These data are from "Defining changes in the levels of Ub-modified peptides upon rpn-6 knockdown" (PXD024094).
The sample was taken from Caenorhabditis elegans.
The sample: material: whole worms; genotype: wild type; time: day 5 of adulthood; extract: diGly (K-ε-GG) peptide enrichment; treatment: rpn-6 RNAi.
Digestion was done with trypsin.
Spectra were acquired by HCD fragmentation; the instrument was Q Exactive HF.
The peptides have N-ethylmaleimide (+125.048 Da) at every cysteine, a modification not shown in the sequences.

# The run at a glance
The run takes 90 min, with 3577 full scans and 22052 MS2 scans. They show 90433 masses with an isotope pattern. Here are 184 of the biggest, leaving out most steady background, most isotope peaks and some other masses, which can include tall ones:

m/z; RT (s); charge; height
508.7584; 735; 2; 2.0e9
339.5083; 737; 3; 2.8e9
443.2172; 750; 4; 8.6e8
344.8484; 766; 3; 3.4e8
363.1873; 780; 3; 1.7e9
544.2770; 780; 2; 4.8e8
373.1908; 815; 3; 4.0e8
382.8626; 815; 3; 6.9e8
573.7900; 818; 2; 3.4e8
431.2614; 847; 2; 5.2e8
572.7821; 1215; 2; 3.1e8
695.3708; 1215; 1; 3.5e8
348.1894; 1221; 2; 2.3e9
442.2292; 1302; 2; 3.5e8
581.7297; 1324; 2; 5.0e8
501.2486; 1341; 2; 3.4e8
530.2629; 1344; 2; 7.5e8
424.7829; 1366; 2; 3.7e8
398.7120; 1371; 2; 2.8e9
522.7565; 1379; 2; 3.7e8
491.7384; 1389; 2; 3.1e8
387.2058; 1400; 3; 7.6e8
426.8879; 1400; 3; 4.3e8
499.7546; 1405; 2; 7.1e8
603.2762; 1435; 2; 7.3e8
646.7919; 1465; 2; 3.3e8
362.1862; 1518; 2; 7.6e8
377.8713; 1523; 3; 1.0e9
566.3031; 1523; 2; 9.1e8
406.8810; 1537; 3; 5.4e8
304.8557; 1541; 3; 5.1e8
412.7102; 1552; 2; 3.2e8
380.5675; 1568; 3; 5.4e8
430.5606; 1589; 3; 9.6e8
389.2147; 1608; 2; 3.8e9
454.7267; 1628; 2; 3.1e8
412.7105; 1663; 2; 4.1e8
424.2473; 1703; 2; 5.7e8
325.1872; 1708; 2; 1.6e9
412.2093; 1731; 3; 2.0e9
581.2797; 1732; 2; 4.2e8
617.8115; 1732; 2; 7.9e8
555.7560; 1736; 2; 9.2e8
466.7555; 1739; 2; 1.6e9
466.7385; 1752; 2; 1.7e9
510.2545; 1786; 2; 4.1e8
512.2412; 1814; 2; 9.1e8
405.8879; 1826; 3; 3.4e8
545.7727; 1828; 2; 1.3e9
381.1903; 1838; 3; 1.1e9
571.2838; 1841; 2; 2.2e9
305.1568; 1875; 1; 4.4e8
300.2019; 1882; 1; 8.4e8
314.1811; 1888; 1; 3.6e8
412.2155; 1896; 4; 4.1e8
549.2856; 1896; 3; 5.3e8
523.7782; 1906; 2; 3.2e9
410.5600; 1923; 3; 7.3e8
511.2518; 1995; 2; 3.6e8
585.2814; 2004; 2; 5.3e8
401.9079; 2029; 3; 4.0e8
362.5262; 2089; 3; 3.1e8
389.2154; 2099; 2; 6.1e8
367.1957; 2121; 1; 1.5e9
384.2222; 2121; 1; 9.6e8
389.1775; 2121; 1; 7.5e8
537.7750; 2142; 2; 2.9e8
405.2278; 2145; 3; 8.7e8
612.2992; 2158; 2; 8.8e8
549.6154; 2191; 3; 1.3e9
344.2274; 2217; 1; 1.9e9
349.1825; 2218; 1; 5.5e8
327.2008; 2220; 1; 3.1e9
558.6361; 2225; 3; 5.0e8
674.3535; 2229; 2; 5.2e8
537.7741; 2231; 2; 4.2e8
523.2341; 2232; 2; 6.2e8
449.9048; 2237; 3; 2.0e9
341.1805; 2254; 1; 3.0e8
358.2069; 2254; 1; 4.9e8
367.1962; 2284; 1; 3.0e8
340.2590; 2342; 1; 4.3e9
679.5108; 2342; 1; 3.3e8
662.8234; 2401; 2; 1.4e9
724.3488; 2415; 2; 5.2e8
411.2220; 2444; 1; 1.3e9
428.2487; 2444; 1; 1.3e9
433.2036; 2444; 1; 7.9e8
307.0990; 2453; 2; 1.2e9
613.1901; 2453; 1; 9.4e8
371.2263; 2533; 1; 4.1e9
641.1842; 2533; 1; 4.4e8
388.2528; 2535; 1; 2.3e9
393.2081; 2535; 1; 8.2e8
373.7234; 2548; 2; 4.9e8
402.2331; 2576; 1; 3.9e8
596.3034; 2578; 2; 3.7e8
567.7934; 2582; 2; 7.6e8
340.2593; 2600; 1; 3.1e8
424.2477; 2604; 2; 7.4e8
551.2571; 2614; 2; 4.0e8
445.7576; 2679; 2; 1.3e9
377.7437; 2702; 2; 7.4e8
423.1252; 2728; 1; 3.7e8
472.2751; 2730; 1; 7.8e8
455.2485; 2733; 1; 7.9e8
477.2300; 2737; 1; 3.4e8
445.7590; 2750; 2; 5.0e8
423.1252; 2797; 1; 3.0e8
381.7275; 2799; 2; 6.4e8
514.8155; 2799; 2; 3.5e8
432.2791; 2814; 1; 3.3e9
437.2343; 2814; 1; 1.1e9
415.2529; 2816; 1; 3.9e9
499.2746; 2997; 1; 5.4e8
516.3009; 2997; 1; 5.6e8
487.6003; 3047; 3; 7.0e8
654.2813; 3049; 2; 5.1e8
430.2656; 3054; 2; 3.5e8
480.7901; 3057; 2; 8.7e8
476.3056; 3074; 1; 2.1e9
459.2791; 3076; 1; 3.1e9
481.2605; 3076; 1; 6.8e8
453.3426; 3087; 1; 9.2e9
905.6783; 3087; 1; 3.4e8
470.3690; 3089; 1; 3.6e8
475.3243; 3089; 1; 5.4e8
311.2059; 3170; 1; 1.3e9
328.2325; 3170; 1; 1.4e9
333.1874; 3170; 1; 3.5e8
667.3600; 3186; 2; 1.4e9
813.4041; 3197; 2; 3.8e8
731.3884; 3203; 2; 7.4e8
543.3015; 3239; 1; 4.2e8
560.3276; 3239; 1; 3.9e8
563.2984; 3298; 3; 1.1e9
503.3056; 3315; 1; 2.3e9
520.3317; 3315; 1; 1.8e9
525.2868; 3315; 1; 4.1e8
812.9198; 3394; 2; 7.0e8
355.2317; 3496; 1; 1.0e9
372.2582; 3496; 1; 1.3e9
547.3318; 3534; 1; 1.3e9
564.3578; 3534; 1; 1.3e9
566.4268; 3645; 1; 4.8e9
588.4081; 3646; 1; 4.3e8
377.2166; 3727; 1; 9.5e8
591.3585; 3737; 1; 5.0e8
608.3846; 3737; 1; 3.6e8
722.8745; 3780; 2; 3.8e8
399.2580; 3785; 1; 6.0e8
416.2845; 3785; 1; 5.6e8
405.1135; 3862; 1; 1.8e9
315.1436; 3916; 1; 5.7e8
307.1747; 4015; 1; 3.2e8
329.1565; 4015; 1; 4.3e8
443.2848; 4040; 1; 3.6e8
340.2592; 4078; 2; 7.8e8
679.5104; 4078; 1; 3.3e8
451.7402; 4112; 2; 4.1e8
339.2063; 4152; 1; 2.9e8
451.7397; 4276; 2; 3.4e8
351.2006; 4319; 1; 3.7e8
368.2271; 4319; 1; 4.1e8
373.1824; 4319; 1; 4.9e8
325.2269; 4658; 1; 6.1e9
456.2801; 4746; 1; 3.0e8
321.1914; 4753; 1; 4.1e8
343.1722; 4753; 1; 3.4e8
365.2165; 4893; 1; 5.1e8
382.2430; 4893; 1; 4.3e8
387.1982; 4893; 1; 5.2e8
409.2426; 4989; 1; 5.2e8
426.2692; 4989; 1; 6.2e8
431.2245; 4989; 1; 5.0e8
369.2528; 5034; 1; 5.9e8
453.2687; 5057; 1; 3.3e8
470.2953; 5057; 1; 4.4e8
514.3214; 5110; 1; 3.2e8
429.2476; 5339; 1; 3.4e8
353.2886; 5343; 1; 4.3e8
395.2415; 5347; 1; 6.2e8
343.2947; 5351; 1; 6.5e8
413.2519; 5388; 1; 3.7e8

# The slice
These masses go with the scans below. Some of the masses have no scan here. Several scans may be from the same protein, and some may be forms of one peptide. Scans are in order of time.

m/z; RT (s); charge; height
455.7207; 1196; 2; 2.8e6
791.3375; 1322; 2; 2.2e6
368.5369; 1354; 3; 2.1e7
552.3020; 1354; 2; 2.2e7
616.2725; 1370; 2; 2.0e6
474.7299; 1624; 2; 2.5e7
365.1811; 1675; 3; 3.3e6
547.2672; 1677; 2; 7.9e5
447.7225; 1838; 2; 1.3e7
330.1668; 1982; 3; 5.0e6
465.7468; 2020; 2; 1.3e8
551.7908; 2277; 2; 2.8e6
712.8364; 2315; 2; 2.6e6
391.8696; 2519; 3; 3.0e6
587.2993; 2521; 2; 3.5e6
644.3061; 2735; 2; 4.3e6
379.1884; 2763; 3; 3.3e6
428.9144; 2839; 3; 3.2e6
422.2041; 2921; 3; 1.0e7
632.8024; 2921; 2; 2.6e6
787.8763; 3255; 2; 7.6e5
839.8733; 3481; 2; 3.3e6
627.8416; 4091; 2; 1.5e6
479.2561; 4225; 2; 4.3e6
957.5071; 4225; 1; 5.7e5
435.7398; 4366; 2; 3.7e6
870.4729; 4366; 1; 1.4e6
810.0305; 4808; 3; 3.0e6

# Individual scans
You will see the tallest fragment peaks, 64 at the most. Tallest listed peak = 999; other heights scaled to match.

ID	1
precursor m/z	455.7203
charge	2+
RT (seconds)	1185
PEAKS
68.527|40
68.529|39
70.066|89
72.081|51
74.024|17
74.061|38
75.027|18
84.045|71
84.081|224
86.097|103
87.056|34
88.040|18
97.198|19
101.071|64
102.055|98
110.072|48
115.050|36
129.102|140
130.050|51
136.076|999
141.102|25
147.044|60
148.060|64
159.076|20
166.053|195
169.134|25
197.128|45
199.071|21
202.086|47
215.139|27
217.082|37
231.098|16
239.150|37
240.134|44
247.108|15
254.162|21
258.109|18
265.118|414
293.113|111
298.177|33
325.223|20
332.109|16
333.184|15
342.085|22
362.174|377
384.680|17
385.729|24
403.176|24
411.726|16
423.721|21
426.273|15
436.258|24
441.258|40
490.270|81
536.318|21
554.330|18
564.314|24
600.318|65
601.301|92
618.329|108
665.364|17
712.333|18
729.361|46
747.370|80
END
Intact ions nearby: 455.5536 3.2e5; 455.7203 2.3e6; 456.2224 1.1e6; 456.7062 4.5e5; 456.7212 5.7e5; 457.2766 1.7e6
Explained peaks:
y1 166.053
y2 265.118
y3 362.174
y4 490.270
y5 618.329
y6 747.370
b2 293.113
y3-CH4SO 298.177
y4-CH4SO 426.273
y5-CH4SO 554.330
y5-NH3 601.301
y6-H2O 729.361
parent-CH4SO²⁺ 423.721
int. PV-CO 169.134
int. PV 197.128
int. EQ 258.109
int. KPV 325.223
Imm-P 70.066
Imm-V 72.081
Imm-E-H2O 84.045
Imm-K-NH3 84.081
Imm-Q 101.071
Imm-E 102.055
Imm-Y 136.076
ID: YEQKPVM(ox) [confident]
Source protein: Vitellogenin-6 (vit-6, P18948)

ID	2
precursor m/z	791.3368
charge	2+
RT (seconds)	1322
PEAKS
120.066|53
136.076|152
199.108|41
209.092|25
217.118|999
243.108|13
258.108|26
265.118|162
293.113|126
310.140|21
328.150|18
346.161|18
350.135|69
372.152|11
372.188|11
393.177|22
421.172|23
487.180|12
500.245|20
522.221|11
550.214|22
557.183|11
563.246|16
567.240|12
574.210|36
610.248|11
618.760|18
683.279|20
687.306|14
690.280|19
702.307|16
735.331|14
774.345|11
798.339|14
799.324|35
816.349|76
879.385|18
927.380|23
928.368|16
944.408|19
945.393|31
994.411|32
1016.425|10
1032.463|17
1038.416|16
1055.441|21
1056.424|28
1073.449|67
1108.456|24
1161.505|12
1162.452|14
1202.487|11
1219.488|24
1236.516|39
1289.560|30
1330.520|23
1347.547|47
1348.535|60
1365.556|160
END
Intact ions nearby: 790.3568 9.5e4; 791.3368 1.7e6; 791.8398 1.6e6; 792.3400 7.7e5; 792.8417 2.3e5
Explained peaks:
y1 120.066
y2 217.118
y3 346.161
y8 1032.463
y9 1161.505
y11 1289.560
b2 293.113
b3 350.135
b4 421.172
b5 550.214
b7 879.385
b8 994.411
b9 1108.456
b10 1236.516
b10²⁺ 618.760
b11 1365.556
b11²⁺ 683.279
y2-H2O 199.108
y3-H2O 328.150
b6-H2O 774.345
b10-NH3 1219.488
b10-NH3²⁺ 610.248
b11-H2O 1347.547
b11-NH3 1348.535
a2 265.118
a4 393.177
a5 522.221
int. NQ 243.108
int. QE 258.108
int. NQE 372.152
int. EK(gg) 372.188
int. DNQE 487.180
int. GAEK(gg) 500.245
Imm-Y 136.076
ID: YEGAEK(gg)SDNQEPT [confident]
Source protein: Vitellogenin-6 (vit-6, P18948)

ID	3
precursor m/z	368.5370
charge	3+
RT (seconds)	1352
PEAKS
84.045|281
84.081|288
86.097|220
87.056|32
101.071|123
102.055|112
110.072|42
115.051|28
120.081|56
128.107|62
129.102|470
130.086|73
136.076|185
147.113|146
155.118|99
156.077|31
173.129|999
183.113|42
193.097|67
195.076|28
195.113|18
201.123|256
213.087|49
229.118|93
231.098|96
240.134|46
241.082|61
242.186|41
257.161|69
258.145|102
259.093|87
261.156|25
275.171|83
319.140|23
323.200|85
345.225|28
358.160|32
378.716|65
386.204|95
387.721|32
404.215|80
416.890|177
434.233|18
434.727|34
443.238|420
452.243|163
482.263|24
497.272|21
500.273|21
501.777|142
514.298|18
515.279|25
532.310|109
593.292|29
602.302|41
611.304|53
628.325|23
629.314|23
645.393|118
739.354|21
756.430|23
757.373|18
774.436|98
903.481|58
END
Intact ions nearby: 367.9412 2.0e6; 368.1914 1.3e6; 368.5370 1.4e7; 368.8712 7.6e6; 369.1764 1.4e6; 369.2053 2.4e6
Explained peaks:
y1 147.113
y2 275.171
y3 404.215
y4 532.310
y5 645.393
y5²⁺ 323.200
y6 774.436
y6²⁺ 387.721
y7 903.481
y7²⁺ 452.243
y8²⁺ 501.777
b2 201.123
y1-H2O 129.102
y1-NH3 130.086
y2-H2O 257.161
y2-NH3 258.145
y3-H2O 386.204
y4-H2O 514.298
y4-NH3 515.279
y6-H2O 756.430
y6-H2O²⁺ 378.716
y7-H2O²⁺ 443.238
b2-H2O 183.113
a2 173.129
int. VE 229.118
int. EE-CO 231.098
int. EE-H2O 241.082
int. LK 242.186
int. EE 259.093
int. VEE 358.160
int. EELK 500.273
Imm-E-H2O 84.045
Imm-K-NH3 84.081
Imm-L/I 86.097
Imm-Q 101.071
Imm-E 102.055
ID: TVEELKEQK [confident]
Source protein: Vitellogenin-6 (vit-6, P18948)

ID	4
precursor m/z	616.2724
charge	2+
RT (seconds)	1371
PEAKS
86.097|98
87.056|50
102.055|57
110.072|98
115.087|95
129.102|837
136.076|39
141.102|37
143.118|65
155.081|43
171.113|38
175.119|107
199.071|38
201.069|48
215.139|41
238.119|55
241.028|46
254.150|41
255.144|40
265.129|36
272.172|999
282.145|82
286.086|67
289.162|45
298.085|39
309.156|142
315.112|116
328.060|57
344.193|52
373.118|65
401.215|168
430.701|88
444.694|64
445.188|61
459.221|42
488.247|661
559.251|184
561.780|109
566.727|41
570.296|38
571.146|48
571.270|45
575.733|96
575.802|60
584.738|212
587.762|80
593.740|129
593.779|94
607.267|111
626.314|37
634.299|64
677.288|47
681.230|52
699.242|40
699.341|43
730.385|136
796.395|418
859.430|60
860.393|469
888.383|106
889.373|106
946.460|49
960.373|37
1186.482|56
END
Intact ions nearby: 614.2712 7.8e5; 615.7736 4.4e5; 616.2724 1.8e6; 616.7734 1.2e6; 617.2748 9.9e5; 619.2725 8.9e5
Explained peaks:
y1 175.119
y2 272.172
y3 401.215
y4 488.247
y5 730.385
y6 859.430
y7 946.460
b2 286.086
b3 373.118
b7 960.373
y2-NH3 255.144
a1 201.069
parent-H2O²⁺ 607.267
int. SEK(gg) 459.221
Imm-E 102.055
ID: CGSEK(gg)SEPR [confident]
Source protein: Vitellogenin-6 (vit-6, P18948)

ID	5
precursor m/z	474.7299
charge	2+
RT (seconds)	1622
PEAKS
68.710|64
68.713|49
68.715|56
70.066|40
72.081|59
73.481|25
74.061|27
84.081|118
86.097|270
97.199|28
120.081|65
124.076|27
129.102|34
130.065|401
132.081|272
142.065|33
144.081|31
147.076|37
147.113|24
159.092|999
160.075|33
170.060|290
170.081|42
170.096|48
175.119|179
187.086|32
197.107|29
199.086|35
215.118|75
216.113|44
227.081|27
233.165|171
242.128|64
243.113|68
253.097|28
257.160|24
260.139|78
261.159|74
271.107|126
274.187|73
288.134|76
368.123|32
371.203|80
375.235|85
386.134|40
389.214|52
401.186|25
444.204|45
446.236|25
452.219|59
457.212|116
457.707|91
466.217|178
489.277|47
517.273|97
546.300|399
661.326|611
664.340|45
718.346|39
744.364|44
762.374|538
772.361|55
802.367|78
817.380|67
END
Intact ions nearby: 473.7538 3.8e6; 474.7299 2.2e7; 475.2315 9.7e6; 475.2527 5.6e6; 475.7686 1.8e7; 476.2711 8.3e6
Explained peaks:
y1 175.119
y2 274.187
y3 375.235
y4 489.277
y5 546.300
y6 661.326
y7 762.374
b2 288.134
y2-NH3 257.160
y7-H2O 744.364
a2 260.139
parent-NH3²⁺ 466.217
Imm-V 72.081
Imm-T 74.061
Imm-W 159.092
ID: WTDGNTVR [confident]
Source protein: Vitellogenin-6 (vit-6, P18948)

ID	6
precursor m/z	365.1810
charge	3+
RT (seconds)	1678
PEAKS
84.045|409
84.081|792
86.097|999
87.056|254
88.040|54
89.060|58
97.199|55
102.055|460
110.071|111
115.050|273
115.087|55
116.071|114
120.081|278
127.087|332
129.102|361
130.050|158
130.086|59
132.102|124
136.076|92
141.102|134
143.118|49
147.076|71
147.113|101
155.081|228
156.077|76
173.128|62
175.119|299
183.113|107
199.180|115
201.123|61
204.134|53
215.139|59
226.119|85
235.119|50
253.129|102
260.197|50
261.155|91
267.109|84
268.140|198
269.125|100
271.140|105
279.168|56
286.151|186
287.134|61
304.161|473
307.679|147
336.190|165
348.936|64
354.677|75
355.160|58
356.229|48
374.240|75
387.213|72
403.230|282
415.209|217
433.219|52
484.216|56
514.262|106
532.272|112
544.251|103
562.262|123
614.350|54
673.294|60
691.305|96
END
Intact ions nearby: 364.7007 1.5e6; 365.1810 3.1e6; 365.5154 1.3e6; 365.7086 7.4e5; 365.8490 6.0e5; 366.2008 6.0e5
Explained peaks:
y1 175.119
y2 304.161
y3 403.230
y4 532.272
b2 286.151
b3 433.219
b4 562.262
b5 691.305
y2-NH3 287.134
y4-H2O 514.262
b2-H2O 268.140
b2-NH3 269.125
b3-H2O 415.209
b4-H2O 544.251
b5-H2O 673.294
a1 102.055
Imm-E-H2O 84.045
Imm-F 120.081
ID: ERFEEVER [confident]
Source protein: Vitellogenin-6 (vit-6, P18948)

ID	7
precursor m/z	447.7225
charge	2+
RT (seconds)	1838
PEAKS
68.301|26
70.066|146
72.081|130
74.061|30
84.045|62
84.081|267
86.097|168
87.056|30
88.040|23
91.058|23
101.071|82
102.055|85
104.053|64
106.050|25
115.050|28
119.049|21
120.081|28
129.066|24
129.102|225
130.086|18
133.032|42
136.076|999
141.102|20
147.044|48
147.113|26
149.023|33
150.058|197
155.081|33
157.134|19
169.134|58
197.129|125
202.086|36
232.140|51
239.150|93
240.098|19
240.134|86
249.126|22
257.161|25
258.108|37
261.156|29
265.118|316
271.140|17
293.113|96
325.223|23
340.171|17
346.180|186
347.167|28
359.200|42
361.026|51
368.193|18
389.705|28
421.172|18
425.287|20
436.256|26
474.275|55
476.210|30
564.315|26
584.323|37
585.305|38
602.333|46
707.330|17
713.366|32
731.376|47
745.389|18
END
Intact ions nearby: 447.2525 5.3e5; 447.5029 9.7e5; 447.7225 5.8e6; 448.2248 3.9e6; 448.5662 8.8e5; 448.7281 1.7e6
Compared with scan 1, this peptide measures about 16.00 Da lighter. The peaks in common include scan 1's b2. Moved by the same mass: scan 1's y1 to 150.058, y2 to 249.126, y3 to 346.180, y4 to 474.275, y5 to 602.333.
Explained peaks:
y1 150.058
y2 249.126
y3 346.180
y4 474.275
y5 602.333
y6 731.376
b2 293.113
b3 421.172
b6 745.389
y5-NH3 585.305
y6-H2O 713.366
a2 265.118
int. PV-CO 169.134
int. PV 197.129
int. EQ-H2O 240.098
int. QK 257.161
int. EQ 258.108
int. KPV 325.223
Imm-P 70.066
Imm-V 72.081
Imm-E-H2O 84.045
Imm-K-NH3 84.081
Imm-Q 101.071
Imm-E 102.055
Imm-M 104.053
Imm-Y 136.076
ID: YEQKPVM [confident]
Source protein: Vitellogenin-6 (vit-6, P18948)

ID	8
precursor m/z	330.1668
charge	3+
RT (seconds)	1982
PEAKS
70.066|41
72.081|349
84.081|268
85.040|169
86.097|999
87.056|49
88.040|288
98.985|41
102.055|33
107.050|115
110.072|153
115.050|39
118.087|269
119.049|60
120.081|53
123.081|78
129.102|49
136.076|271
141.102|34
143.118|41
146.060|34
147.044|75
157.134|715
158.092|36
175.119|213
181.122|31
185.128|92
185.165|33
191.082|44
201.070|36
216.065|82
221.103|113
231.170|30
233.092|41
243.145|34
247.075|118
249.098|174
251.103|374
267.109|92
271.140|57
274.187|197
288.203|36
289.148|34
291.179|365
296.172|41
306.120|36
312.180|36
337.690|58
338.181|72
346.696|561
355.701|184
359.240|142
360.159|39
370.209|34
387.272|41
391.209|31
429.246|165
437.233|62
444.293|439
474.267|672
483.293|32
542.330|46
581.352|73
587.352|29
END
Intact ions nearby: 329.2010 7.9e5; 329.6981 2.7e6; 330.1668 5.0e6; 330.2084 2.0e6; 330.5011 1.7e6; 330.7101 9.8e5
Explained peaks:
y1 175.119
y2 274.187
y3 387.272
y4 444.293
y5 581.352
y5²⁺ 291.179
y6²⁺ 355.701
y7²⁺ 437.233
y1-NH3 158.092
y6-H2O²⁺ 346.696
a1 88.040
a2 251.103
int. EH-H2O 249.098
int. EH 267.109
Imm-V 72.081
Imm-L/I 86.097
Imm-E 102.055
Imm-H 110.072
Imm-Y 136.076
ID: DYEHGLVR [confident]
Source protein: Vitellogenin-6 (vit-6, P18948)

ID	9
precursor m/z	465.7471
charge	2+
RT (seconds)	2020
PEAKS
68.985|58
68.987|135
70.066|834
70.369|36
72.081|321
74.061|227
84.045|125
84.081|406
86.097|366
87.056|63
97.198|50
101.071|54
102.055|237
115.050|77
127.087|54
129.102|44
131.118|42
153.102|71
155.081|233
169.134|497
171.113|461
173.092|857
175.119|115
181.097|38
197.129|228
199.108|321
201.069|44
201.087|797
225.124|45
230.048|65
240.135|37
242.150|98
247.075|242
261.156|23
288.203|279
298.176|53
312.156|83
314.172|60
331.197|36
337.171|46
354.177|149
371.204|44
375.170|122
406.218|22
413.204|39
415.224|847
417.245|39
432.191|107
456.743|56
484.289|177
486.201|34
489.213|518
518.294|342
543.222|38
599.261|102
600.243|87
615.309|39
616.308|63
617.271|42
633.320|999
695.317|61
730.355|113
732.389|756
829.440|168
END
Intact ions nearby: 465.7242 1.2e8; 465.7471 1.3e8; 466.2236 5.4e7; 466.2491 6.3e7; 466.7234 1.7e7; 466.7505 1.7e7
Explained peaks:
y1 175.119
y2 288.203
y3 417.245
y4 518.294
y5 633.320
y6 732.389
y7 829.440
y7²⁺ 415.224
b2 199.108
b3 298.176
b4 413.204
y5-H2O 615.309
y7-H2O²⁺ 406.218
b2-H2O 181.097
a1 74.061
a2 171.113
parent-H2O²⁺ 456.743
int. PV-CO 169.134
int. PV 197.129
int. PVD 312.156
Imm-P 70.066
Imm-V 72.081
Imm-E-H2O 84.045
Imm-L/I 86.097
Imm-E 102.055
ID: TPVDTEIR [confident]
Source protein: Vitellogenin-6 (vit-6, P18948)

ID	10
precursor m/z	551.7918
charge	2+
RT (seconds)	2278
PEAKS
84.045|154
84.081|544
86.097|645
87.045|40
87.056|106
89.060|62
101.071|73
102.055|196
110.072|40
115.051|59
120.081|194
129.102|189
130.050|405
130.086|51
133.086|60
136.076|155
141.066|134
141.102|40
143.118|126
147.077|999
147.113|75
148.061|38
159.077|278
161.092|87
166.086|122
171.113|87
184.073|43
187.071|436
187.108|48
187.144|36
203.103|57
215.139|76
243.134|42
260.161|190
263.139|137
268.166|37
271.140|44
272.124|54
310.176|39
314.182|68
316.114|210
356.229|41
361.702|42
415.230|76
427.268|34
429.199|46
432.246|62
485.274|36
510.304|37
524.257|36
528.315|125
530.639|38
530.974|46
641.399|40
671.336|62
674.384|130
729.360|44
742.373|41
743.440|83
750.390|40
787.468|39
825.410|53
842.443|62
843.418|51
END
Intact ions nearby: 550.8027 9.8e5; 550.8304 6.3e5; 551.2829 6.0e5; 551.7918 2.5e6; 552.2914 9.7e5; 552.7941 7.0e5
Explained peaks:
y1 147.077
y2 260.161
y4 432.246
y5 674.384
y6 787.468
b2 187.071
b3 316.114
b4 429.199
b5 671.336
b6 742.373
b7 843.418
y1-NH3 130.050
y2-NH3 243.134
b7-H2O 825.410
a2 159.077
int. TI-CO 187.144
int. TI 215.139
int. K(gg)A 314.182
int. LK(gg) 356.229
int. K(gg)AT 415.230
int. LK(gg)A 427.268
int. ELK(gg) 485.274
int. LK(gg)AT 528.315
Imm-E-H2O 84.045
Imm-L/I 86.097
Imm-Q 101.071
Imm-E 102.055
ID: GEELK(gg)ATIQ [confident]
Source protein: Vitellogenin-6 (vit-6, P18948)

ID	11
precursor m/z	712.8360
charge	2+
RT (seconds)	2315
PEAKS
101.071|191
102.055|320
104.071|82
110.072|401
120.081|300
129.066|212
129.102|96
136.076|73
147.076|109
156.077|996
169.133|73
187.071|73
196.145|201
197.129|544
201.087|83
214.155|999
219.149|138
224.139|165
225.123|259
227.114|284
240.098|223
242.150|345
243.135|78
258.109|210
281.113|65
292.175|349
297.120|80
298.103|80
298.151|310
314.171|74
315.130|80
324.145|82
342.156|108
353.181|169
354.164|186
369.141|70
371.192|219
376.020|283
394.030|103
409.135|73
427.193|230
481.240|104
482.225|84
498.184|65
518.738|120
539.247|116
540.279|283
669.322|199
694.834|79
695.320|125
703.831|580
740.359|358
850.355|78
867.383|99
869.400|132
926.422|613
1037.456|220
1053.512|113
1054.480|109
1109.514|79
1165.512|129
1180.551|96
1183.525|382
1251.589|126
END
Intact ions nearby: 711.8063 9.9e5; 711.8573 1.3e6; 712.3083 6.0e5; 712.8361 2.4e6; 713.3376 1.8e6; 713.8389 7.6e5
Explained peaks:
y1 156.077
y2 227.114
y3 298.151
y4 427.193
y5 540.279
y6 669.322
y7 740.359
y8 869.400
y9 926.422
y10 1054.480
y11 1183.525
b2 242.150
b3 371.192
y10-NH3 1037.456
y10-H2O²⁺ 518.738
y11-H2O 1165.512
b2-H2O 224.139
b2-NH3 225.123
b3-H2O 353.181
b3-NH3 354.164
b4-H2O 481.240
b4-NH3 482.225
b5-NH3 539.247
b8-H2O 867.383
b10-H2O 1109.514
b11-H2O 1180.551
b12-H2O 1251.589
a1 101.071
a2 214.155
parent-H2O²⁺ 703.831
int. GE 187.071
int. EA 201.087
int. EQ-H2O 240.098
int. IE 243.135
int. EQ 258.109
int. EQG-H2O 297.120
int. AEL 314.171
int. EQG 315.130
Imm-E 102.055
Imm-H 110.072
ID: QIEQGEAELEAAH [confident]
Source protein: Vitellogenin-6 (vit-6, P18948)

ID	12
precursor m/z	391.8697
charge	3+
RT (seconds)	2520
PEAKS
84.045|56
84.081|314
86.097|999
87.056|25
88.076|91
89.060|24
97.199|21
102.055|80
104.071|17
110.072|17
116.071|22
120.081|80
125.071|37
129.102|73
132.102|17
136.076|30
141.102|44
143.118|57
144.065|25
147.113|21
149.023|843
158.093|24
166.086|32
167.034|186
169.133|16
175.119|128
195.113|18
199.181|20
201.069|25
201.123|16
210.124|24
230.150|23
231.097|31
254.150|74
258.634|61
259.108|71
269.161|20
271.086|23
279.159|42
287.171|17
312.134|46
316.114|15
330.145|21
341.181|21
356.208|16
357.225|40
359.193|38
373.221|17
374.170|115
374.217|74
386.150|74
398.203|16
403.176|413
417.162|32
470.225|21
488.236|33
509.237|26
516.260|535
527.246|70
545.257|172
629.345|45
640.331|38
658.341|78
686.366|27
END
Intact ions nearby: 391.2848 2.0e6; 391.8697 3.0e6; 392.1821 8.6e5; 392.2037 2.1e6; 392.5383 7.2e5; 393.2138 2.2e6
Explained peaks:
y1 175.119
y2 403.176
y3 516.260
y3²⁺ 258.634
y4 629.345
y5 686.366
b2 230.150
b3 359.193
b4 488.236
b5 545.257
b6 658.341
y1-NH3 158.093
y2-NH3 386.150
b3-H2O 341.181
b4-H2O 470.225
b5-H2O 527.246
b6-H2O 640.331
int. TE 231.097
int. EEG 316.114
int. TEEG 417.162
Imm-E-H2O 84.045
Imm-K-NH3 84.081
Imm-L/I 86.097
Imm-E 102.055
ID: KTEEGLICR [confident]
Source protein: Vitellogenin-6 (vit-6, P18948)

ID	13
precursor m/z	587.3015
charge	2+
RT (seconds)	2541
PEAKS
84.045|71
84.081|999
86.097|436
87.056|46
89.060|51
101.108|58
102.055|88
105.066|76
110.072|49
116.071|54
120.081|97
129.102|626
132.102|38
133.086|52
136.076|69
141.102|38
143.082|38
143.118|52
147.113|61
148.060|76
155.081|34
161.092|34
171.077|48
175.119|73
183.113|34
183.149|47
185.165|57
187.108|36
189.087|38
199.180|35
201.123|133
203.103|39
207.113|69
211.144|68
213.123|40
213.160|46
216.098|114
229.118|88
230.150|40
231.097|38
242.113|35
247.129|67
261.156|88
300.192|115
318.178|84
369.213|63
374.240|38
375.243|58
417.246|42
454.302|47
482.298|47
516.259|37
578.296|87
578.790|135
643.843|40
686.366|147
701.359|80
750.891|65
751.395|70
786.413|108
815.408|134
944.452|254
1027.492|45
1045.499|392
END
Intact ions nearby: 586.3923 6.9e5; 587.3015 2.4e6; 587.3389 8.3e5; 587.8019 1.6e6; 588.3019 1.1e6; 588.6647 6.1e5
The same neutral mass as scan 12, in a different charge state and at about the same time. The peaks in common include scan 12's b2, y1, y3 and y5.
Explained peaks:
y1 175.119
y3 516.259
y5 686.366
y6 815.408
y7 944.452
y8 1045.499
b2 230.150
y8-H2O 1027.492
b2-NH3 213.123
a1 101.108
parent-H2O²⁺ 578.296
parent-NH3²⁺ 578.790
Imm-E-H2O 84.045
Imm-K-NH3 84.081
Imm-L/I 86.097
Imm-E 102.055
ID: KTEEGLICR [confident]
Source protein: Vitellogenin-6 (vit-6, P18948)

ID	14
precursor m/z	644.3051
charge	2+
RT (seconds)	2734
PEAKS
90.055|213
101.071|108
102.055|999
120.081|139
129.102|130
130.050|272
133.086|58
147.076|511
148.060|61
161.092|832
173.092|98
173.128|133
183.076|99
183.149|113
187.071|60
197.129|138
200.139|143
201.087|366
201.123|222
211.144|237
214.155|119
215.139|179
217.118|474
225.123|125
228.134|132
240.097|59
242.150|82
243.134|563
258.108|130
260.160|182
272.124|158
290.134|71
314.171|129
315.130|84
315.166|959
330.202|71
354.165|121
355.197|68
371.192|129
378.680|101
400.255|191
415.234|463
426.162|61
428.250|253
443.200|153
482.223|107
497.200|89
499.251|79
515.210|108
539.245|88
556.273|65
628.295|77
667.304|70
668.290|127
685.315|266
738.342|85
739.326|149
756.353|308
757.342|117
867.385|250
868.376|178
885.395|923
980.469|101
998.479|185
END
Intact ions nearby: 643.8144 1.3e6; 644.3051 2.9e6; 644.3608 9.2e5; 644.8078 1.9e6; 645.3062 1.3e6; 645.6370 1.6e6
Against scan 11, the neutral mass is about 137.06 Da lighter. Shared peaks include that scan's b2 and b3. Moved by the same mass: that scan's y2 to 90.055 (y1 here), y3 to 161.092 (y2 here), y4 to 290.134 (y3 here).
Explained peaks:
y1 90.055
y2 161.092
y3 290.134
b2 242.150
b3 371.192
b4 499.251
b5 556.273
b6 685.315
b7 756.353
b8 885.395
b9 998.479
y3-H2O 272.124
b2-NH3 225.123
b3-NH3 354.165
b4-NH3 482.223
b5-NH3 539.245
b6-H2O 667.304
b6-NH3 668.290
b7-H2O 738.342
b7-NH3 739.326
b8-H2O 867.385
b8-NH3 868.376
b9-H2O 980.469
a1 101.071
a2 214.155
int. GEA-H2O 240.097
int. GEA 258.108
int. AEL 314.171
int. EQG 315.130
Imm-E 102.055
ID: QIEQGEAELEAA [confident]
Source protein: Vitellogenin-6 (vit-6, P18948)

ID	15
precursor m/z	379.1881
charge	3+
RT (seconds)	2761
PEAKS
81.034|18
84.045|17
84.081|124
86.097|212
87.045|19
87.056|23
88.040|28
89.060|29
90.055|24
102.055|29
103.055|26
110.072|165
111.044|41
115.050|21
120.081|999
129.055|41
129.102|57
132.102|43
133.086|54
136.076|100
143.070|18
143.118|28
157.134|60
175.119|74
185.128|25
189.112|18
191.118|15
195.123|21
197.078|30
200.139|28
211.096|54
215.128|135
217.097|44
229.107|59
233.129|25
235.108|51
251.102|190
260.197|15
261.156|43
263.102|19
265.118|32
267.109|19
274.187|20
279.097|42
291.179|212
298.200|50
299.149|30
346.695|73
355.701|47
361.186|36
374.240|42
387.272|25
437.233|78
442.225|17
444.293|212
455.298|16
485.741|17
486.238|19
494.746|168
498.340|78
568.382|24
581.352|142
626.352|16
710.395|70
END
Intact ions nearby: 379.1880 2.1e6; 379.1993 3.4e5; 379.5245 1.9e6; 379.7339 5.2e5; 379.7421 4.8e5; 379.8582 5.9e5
Compared with scan 8, this peptide measures about 147.06 Da heavier. Recurring here: that scan's y1, y2, y3, y4, y5, y5²⁺, y6²⁺ and y7²⁺.
Explained peaks:
y1 175.119
y2 274.187
y3 387.272
y4 444.293
y5 581.352
y5²⁺ 291.179
y6 710.395
y6²⁺ 355.701
y7²⁺ 437.233
y8²⁺ 494.746
b2 263.102
y6-H2O²⁺ 346.695
y8-H2O²⁺ 485.741
a2 235.108
int. DY-CO 251.102
int. EH 267.109
int. DY 279.097
Imm-E-H2O 84.045
Imm-L/I 86.097
Imm-D 88.040
Imm-E 102.055
Imm-H 110.072
Imm-F 120.081
Imm-Y 136.076
y8-H2O²⁺ iso1 486.238
ID: FDYEHGLVR [confident]
Source protein: Vitellogenin-6 (vit-6, P18948)

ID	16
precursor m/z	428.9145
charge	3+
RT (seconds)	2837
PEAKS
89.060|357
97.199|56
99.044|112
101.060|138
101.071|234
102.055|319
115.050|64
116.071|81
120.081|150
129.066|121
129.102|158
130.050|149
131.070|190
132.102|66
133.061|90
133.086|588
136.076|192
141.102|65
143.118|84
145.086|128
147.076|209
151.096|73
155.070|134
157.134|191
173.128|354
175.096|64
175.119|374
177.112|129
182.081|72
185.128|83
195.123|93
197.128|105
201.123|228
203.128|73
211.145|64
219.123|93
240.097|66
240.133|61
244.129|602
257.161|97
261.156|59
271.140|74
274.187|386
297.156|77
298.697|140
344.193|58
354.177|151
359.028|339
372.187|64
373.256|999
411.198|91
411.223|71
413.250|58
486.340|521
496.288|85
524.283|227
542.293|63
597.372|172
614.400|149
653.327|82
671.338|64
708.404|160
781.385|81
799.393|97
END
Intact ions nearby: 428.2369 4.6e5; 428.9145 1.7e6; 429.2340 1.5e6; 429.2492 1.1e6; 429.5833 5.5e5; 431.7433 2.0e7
Explained peaks:
y1 175.119
y2 274.187
y3 373.256
y4 486.340
y5 614.400
b2 372.187
b4 542.293
b5 671.338
b6 799.393
y2-NH3 257.161
y5-NH3 597.372
b2-H2O 354.177
b3-H2O 411.198
b4-H2O 524.283
b5-H2O 653.327
b6-H2O 781.385
a1 102.055
a2 344.193
int. K(gg)GL 413.250
Imm-Q 101.071
ID: EK(gg)GLEQIVVR [confident]
Source protein: Vitellogenin-6 (vit-6, P18948)

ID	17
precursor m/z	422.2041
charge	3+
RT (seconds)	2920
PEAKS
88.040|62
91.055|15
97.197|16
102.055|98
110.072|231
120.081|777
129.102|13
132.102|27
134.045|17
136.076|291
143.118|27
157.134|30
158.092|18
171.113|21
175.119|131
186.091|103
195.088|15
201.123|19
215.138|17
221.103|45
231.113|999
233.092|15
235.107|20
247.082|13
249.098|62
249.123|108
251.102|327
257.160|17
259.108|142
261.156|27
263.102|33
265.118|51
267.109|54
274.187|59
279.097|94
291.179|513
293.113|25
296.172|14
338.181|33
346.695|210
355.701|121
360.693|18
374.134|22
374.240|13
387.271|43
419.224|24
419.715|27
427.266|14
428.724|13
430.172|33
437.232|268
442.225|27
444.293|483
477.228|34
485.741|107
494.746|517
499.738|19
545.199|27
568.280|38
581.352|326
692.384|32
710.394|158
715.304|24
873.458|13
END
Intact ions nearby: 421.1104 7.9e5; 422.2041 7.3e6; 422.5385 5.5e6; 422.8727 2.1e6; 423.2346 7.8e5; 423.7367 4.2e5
Against scan 15, this peptide measures about 129.05 Da heavier. Recurring here: scan 15's y3, y4, y5, y5²⁺, y6, y6²⁺, y7²⁺ and y8²⁺.
Explained peaks:
y1 175.119
y2 274.187
y3 387.271
y4 444.293
y5 581.352
y5²⁺ 291.179
y6 710.394
y6²⁺ 355.701
y7 873.458
y7²⁺ 437.232
y8²⁺ 494.746
y9²⁺ 568.280
y1-NH3 158.092
y2-NH3 257.160
y4-NH3 427.266
y6-H2O 692.384
y6-H2O²⁺ 346.695
y7-NH3²⁺ 428.724
y8-H2O²⁺ 485.741
b2-H2O 259.108
b3-H2O 374.134
a1 102.055
a2 249.123
int. GL-CO 143.118
int. GL 171.113
int. HG 195.088
int. FD-CO 235.107
int. EH-H2O 249.098
int. DY-CO 251.102
int. FD 263.102
int. YE-CO 265.118
int. EH 267.109
int. DY 279.097
int. YE 293.113
int. YEH 430.172
int. DYEH 545.199
Imm-D 88.040
Imm-H 110.072
Imm-F 120.081
Imm-Y 136.076
ID: EFDYEHGLVR [confident]
Source protein: Vitellogenin-6 (vit-6, P18948)

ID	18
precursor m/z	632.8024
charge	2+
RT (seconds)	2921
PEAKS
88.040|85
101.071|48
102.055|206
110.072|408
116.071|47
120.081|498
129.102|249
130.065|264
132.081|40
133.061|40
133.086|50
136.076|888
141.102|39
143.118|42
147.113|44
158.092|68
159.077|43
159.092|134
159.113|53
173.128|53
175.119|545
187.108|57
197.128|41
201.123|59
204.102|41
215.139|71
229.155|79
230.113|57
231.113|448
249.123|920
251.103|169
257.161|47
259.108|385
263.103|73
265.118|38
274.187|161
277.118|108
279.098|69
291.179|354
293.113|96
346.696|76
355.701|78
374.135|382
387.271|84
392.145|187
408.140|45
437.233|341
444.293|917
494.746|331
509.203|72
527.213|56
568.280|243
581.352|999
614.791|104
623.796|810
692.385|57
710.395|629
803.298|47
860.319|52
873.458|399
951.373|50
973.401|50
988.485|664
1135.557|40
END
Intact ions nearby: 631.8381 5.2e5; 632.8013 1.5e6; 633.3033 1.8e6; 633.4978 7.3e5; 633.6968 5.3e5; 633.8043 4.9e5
The same neutral mass as scan 17, at another charge and at about the same time. The peaks in common include that scan's y5, y5²⁺, y6, y6²⁺, y7, y7²⁺, y8²⁺ and y9²⁺.
Explained peaks:
y1 175.119
y2 274.187
y3 387.271
y4 444.293
y5 581.352
y5²⁺ 291.179
y6 710.395
y6²⁺ 355.701
y7 873.458
y7²⁺ 437.233
y8 988.485
y8²⁺ 494.746
y9 1135.557
y9²⁺ 568.280
b2 277.118
b3 392.145
y1-NH3 158.092
y2-NH3 257.161
y6-H2O 692.385
y6-H2O²⁺ 346.696
b2-H2O 259.108
b3-H2O 374.135
b6-H2O 803.298
b7-H2O 860.319
b8-H2O 973.401
a1 102.055
a2 249.123
parent-H2O²⁺ 623.796
int. DY-CO 251.103
int. FD 263.103
int. YE-CO 265.118
int. DY 279.098
int. YE 293.113
int. DYE 408.140
Imm-D 88.040
Imm-H 110.072
Imm-F 120.081
Imm-Y 136.076
ID: EFDYEHGLVR [confident]
Source protein: Vitellogenin-6 (vit-6, P18948)

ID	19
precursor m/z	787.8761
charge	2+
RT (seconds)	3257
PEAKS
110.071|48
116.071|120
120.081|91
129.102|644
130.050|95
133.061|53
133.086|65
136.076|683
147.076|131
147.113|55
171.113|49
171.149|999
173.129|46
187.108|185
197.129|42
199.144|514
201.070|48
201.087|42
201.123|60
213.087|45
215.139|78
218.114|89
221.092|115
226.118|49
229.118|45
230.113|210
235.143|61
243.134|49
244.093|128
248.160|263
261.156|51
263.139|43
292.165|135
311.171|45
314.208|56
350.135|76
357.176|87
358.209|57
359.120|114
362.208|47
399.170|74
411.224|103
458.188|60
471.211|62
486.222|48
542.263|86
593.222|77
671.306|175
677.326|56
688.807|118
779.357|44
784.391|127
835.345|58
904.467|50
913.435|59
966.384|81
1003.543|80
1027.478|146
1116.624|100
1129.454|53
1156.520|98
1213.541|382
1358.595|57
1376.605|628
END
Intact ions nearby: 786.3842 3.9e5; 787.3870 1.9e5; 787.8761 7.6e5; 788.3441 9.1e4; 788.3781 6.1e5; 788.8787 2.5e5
Explained peaks:
y2 248.160
y3 411.224
y4 542.263
y5 671.306
y6 784.391
y7 913.435
y8 1027.478
y9 1156.520
y10 1213.541
y11 1376.605
y11²⁺ 688.807
b2 199.144
b3 362.208
y11-H2O 1358.595
a2 171.149
parent-NH3²⁺ 779.357
int. EI-CO 215.139
int. YG 221.092
int. VY-CO 235.143
int. EI 243.134
int. EN 244.093
int. VY 263.139
int. YK 292.165
int. YGE 350.135
int. NEI 357.176
int. ENEI 486.222
Imm-Y 136.076
ID: VVYGENEIEMYKT [confident]
Source protein: Vitellogenin-6 (vit-6, P18948)

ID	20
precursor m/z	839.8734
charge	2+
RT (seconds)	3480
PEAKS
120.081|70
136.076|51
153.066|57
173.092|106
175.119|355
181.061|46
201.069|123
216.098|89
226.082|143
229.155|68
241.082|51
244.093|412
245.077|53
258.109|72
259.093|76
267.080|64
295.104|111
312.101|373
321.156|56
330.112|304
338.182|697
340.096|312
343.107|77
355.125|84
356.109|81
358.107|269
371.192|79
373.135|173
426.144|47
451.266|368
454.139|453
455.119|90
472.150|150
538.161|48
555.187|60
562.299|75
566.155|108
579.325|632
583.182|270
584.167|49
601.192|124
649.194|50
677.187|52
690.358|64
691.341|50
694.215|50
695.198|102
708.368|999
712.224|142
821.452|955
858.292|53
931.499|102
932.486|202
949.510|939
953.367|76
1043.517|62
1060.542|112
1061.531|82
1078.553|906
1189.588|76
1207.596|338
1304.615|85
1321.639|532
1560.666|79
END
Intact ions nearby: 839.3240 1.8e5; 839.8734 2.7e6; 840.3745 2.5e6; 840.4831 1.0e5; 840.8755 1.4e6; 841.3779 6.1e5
Explained peaks:
y1 175.119
y2 338.182
y3 451.266
y4 579.325
y5 708.368
y6 821.452
y7 949.510
y8 1078.553
y9 1207.596
y10 1321.639
b2 358.107
b3 472.150
b4 601.192
b6 858.292
y2-NH3 321.156
y4-NH3 562.299
y5-H2O 690.358
y5-NH3 691.341
y7-H2O 931.499
y7-NH3 932.486
y8-H2O 1060.542
y8-NH3 1061.531
y9-H2O 1189.588
y10-NH3 1304.615
b2-H2O 340.096
b3-H2O 454.139
b3-NH3 455.119
b4-H2O 583.182
b4-NH3 584.167
b5-H2O 712.224
b7-H2O 953.367
a2 330.112
int. NE-CO 216.098
int. NE-H2O 226.082
int. EE-H2O 241.082
int. NE 244.093
int. EQ 258.109
int. EE 259.093
int. CN 343.107
int. NEE-H2O 355.125
int. EQL 371.192
int. NEE 373.135
Imm-Y 136.076
ID: ECNEEQLEQIYR [confident]
Source protein: Vitellogenin-6 (vit-6, P18948)

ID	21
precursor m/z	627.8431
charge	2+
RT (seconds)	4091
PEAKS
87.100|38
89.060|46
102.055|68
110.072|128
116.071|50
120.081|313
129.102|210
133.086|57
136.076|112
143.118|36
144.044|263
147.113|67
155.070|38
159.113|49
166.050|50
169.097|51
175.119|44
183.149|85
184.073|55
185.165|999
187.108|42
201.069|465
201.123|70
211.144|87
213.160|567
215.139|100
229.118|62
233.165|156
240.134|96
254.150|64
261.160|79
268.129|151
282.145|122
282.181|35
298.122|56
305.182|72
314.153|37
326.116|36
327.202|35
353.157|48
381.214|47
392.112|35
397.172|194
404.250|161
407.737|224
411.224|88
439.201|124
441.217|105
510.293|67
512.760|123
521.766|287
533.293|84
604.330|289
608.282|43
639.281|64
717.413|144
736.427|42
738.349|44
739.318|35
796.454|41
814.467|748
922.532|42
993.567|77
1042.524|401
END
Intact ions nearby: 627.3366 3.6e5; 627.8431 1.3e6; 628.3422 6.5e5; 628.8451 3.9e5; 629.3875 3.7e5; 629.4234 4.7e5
Explained peaks:
y1 147.113
y3 305.182
y4 404.250
y5 533.293
y6 604.330
y7 717.413
y8 814.467
y8²⁺ 407.737
y9 1042.524
y9²⁺ 521.766
b2 213.160
b3 441.217
y1-H2O 129.102
y8-H2O 796.454
y9-H2O²⁺ 512.760
a2 185.165
int. PI-CO 183.149
int. EV-CO 201.123
int. PI 211.144
int. EV 229.118
int. PIA 282.181
int. CP-CO 298.122
int. CP 326.116
int. PIAE 411.224
int. ICP 439.201
int. PIAEV 510.293
Imm-E 102.055
ID: VICPIAEVGTK [confident]
Source protein: Vitellogenin-6 (vit-6, P18948)

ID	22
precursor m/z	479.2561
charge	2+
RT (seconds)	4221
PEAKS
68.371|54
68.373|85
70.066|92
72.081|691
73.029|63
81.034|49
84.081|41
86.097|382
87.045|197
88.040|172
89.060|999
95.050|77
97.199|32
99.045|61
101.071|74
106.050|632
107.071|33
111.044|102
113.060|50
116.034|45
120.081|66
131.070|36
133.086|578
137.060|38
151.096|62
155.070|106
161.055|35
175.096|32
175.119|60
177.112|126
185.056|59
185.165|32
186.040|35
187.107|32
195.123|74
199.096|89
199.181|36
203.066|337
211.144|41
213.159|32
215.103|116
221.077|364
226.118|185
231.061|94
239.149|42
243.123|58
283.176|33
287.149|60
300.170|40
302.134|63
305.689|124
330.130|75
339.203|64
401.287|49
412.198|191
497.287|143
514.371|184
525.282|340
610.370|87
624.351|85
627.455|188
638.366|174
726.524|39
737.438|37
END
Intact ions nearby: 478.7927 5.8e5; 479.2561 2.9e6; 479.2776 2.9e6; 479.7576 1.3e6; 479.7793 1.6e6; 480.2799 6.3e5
Explained peaks:
y1 106.050
y2 221.077
b2 211.144
b3 339.203
b4 525.282
b5 638.366
b6 737.438
y1-H2O 88.040
y2-H2O 203.066
y3-H2O 302.134
a4 497.287
a5 610.370
int. PQW 412.198
int. PQWIV 624.351
Imm-P 70.066
Imm-V 72.081
Imm-L/I 86.097
Imm-Q 101.071
ID: IPQWIVDS [confident]
Source protein: Vitellogenin-6 (vit-6, P18948)

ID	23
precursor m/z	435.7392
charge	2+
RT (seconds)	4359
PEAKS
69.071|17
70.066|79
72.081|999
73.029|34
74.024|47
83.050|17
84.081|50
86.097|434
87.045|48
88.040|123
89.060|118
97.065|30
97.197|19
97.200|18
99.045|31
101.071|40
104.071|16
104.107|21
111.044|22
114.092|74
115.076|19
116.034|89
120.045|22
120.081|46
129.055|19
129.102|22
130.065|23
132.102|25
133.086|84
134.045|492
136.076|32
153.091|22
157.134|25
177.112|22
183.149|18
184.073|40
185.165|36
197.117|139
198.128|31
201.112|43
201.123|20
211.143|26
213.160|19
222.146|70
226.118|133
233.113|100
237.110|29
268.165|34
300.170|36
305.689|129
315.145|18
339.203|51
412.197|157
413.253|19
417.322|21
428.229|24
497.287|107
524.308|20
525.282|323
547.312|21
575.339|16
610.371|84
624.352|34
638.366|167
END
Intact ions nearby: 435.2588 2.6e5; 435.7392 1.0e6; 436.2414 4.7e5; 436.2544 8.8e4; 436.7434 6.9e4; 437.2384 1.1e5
Compared with scan 22, this peptide measures about 87.03 Da lighter. Shared peaks include scan 22's b2, b3, b4 and b5. Shifted by that mass: that scan's y2 to 134.045 (y1 here).
Explained peaks:
y1 134.045
y2 233.113
b2 211.143
b3 339.203
b4 525.282
b5 638.366
y1-H2O 116.034
a2 183.149
a4 497.287
a5 610.371
int. IV-CO 185.165
int. IV 213.160
int. PQ 226.118
int. WI 300.170
int. QW 315.145
int. PQW 412.197
int. QWI 428.229
int. PQWIV 624.352
Imm-P 70.066
Imm-V 72.081
Imm-L/I 86.097
Imm-D 88.040
Imm-Q 101.071
ID: IPQWIVD [probable]
Source protein: Vitellogenin-6 (vit-6, P18948)

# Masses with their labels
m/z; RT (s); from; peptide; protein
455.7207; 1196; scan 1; YEQKPVM(ox); vit-6
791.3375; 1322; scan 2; YEGAEK(gg)SDNQEPT; vit-6
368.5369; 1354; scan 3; TVEELKEQK; vit-6
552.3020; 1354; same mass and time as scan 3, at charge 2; TVEELKEQK; vit-6
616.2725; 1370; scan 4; CGSEK(gg)SEPR; vit-6
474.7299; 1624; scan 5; WTDGNTVR; vit-6
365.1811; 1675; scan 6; ERFEEVER; vit-6
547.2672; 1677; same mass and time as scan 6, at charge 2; ERFEEVER; vit-6
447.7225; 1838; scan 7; YEQKPVM; vit-6
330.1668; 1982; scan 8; DYEHGLVR; vit-6
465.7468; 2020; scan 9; TPVDTEIR; vit-6
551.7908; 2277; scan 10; GEELK(gg)ATIQ; vit-6
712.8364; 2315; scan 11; QIEQGEAELEAAH; vit-6
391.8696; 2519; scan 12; KTEEGLICR; vit-6
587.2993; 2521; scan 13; KTEEGLICR; vit-6
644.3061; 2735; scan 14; QIEQGEAELEAA; vit-6
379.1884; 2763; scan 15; FDYEHGLVR; vit-6
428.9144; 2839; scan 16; EK(gg)GLEQIVVR; vit-6
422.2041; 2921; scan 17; EFDYEHGLVR; vit-6
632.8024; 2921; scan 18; EFDYEHGLVR; vit-6
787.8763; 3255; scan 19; VVYGENEIEMYKT; vit-6
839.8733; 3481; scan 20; ECNEEQLEQIYR; vit-6
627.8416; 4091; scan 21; VICPIAEVGTK; vit-6
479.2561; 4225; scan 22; IPQWIVDS; vit-6
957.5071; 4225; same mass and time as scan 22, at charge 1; IPQWIVDS; vit-6
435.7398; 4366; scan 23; IPQWIVD; vit-6
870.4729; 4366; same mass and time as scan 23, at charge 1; IPQWIVD; vit-6
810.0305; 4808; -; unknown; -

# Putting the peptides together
- Scans 1, 2, 3, 4, 5, 6, 7, 8, 9, 10, 11, 12, 13, 14, 15, 16, 17, 18, 19, 20, 21, 22 and 23: 20 peptides of Vitellogenin-6 (vit-6, P18948). These scans cover residues 72-79, 103-110, 124-133, 166-178, 360-372, 383-394, 755-764, 922-932, 941-948, 1032-1039, 1145-1153, 1162-1170, 1323-1329, 1372-1380 and 1399-1418 of its 1651 residues.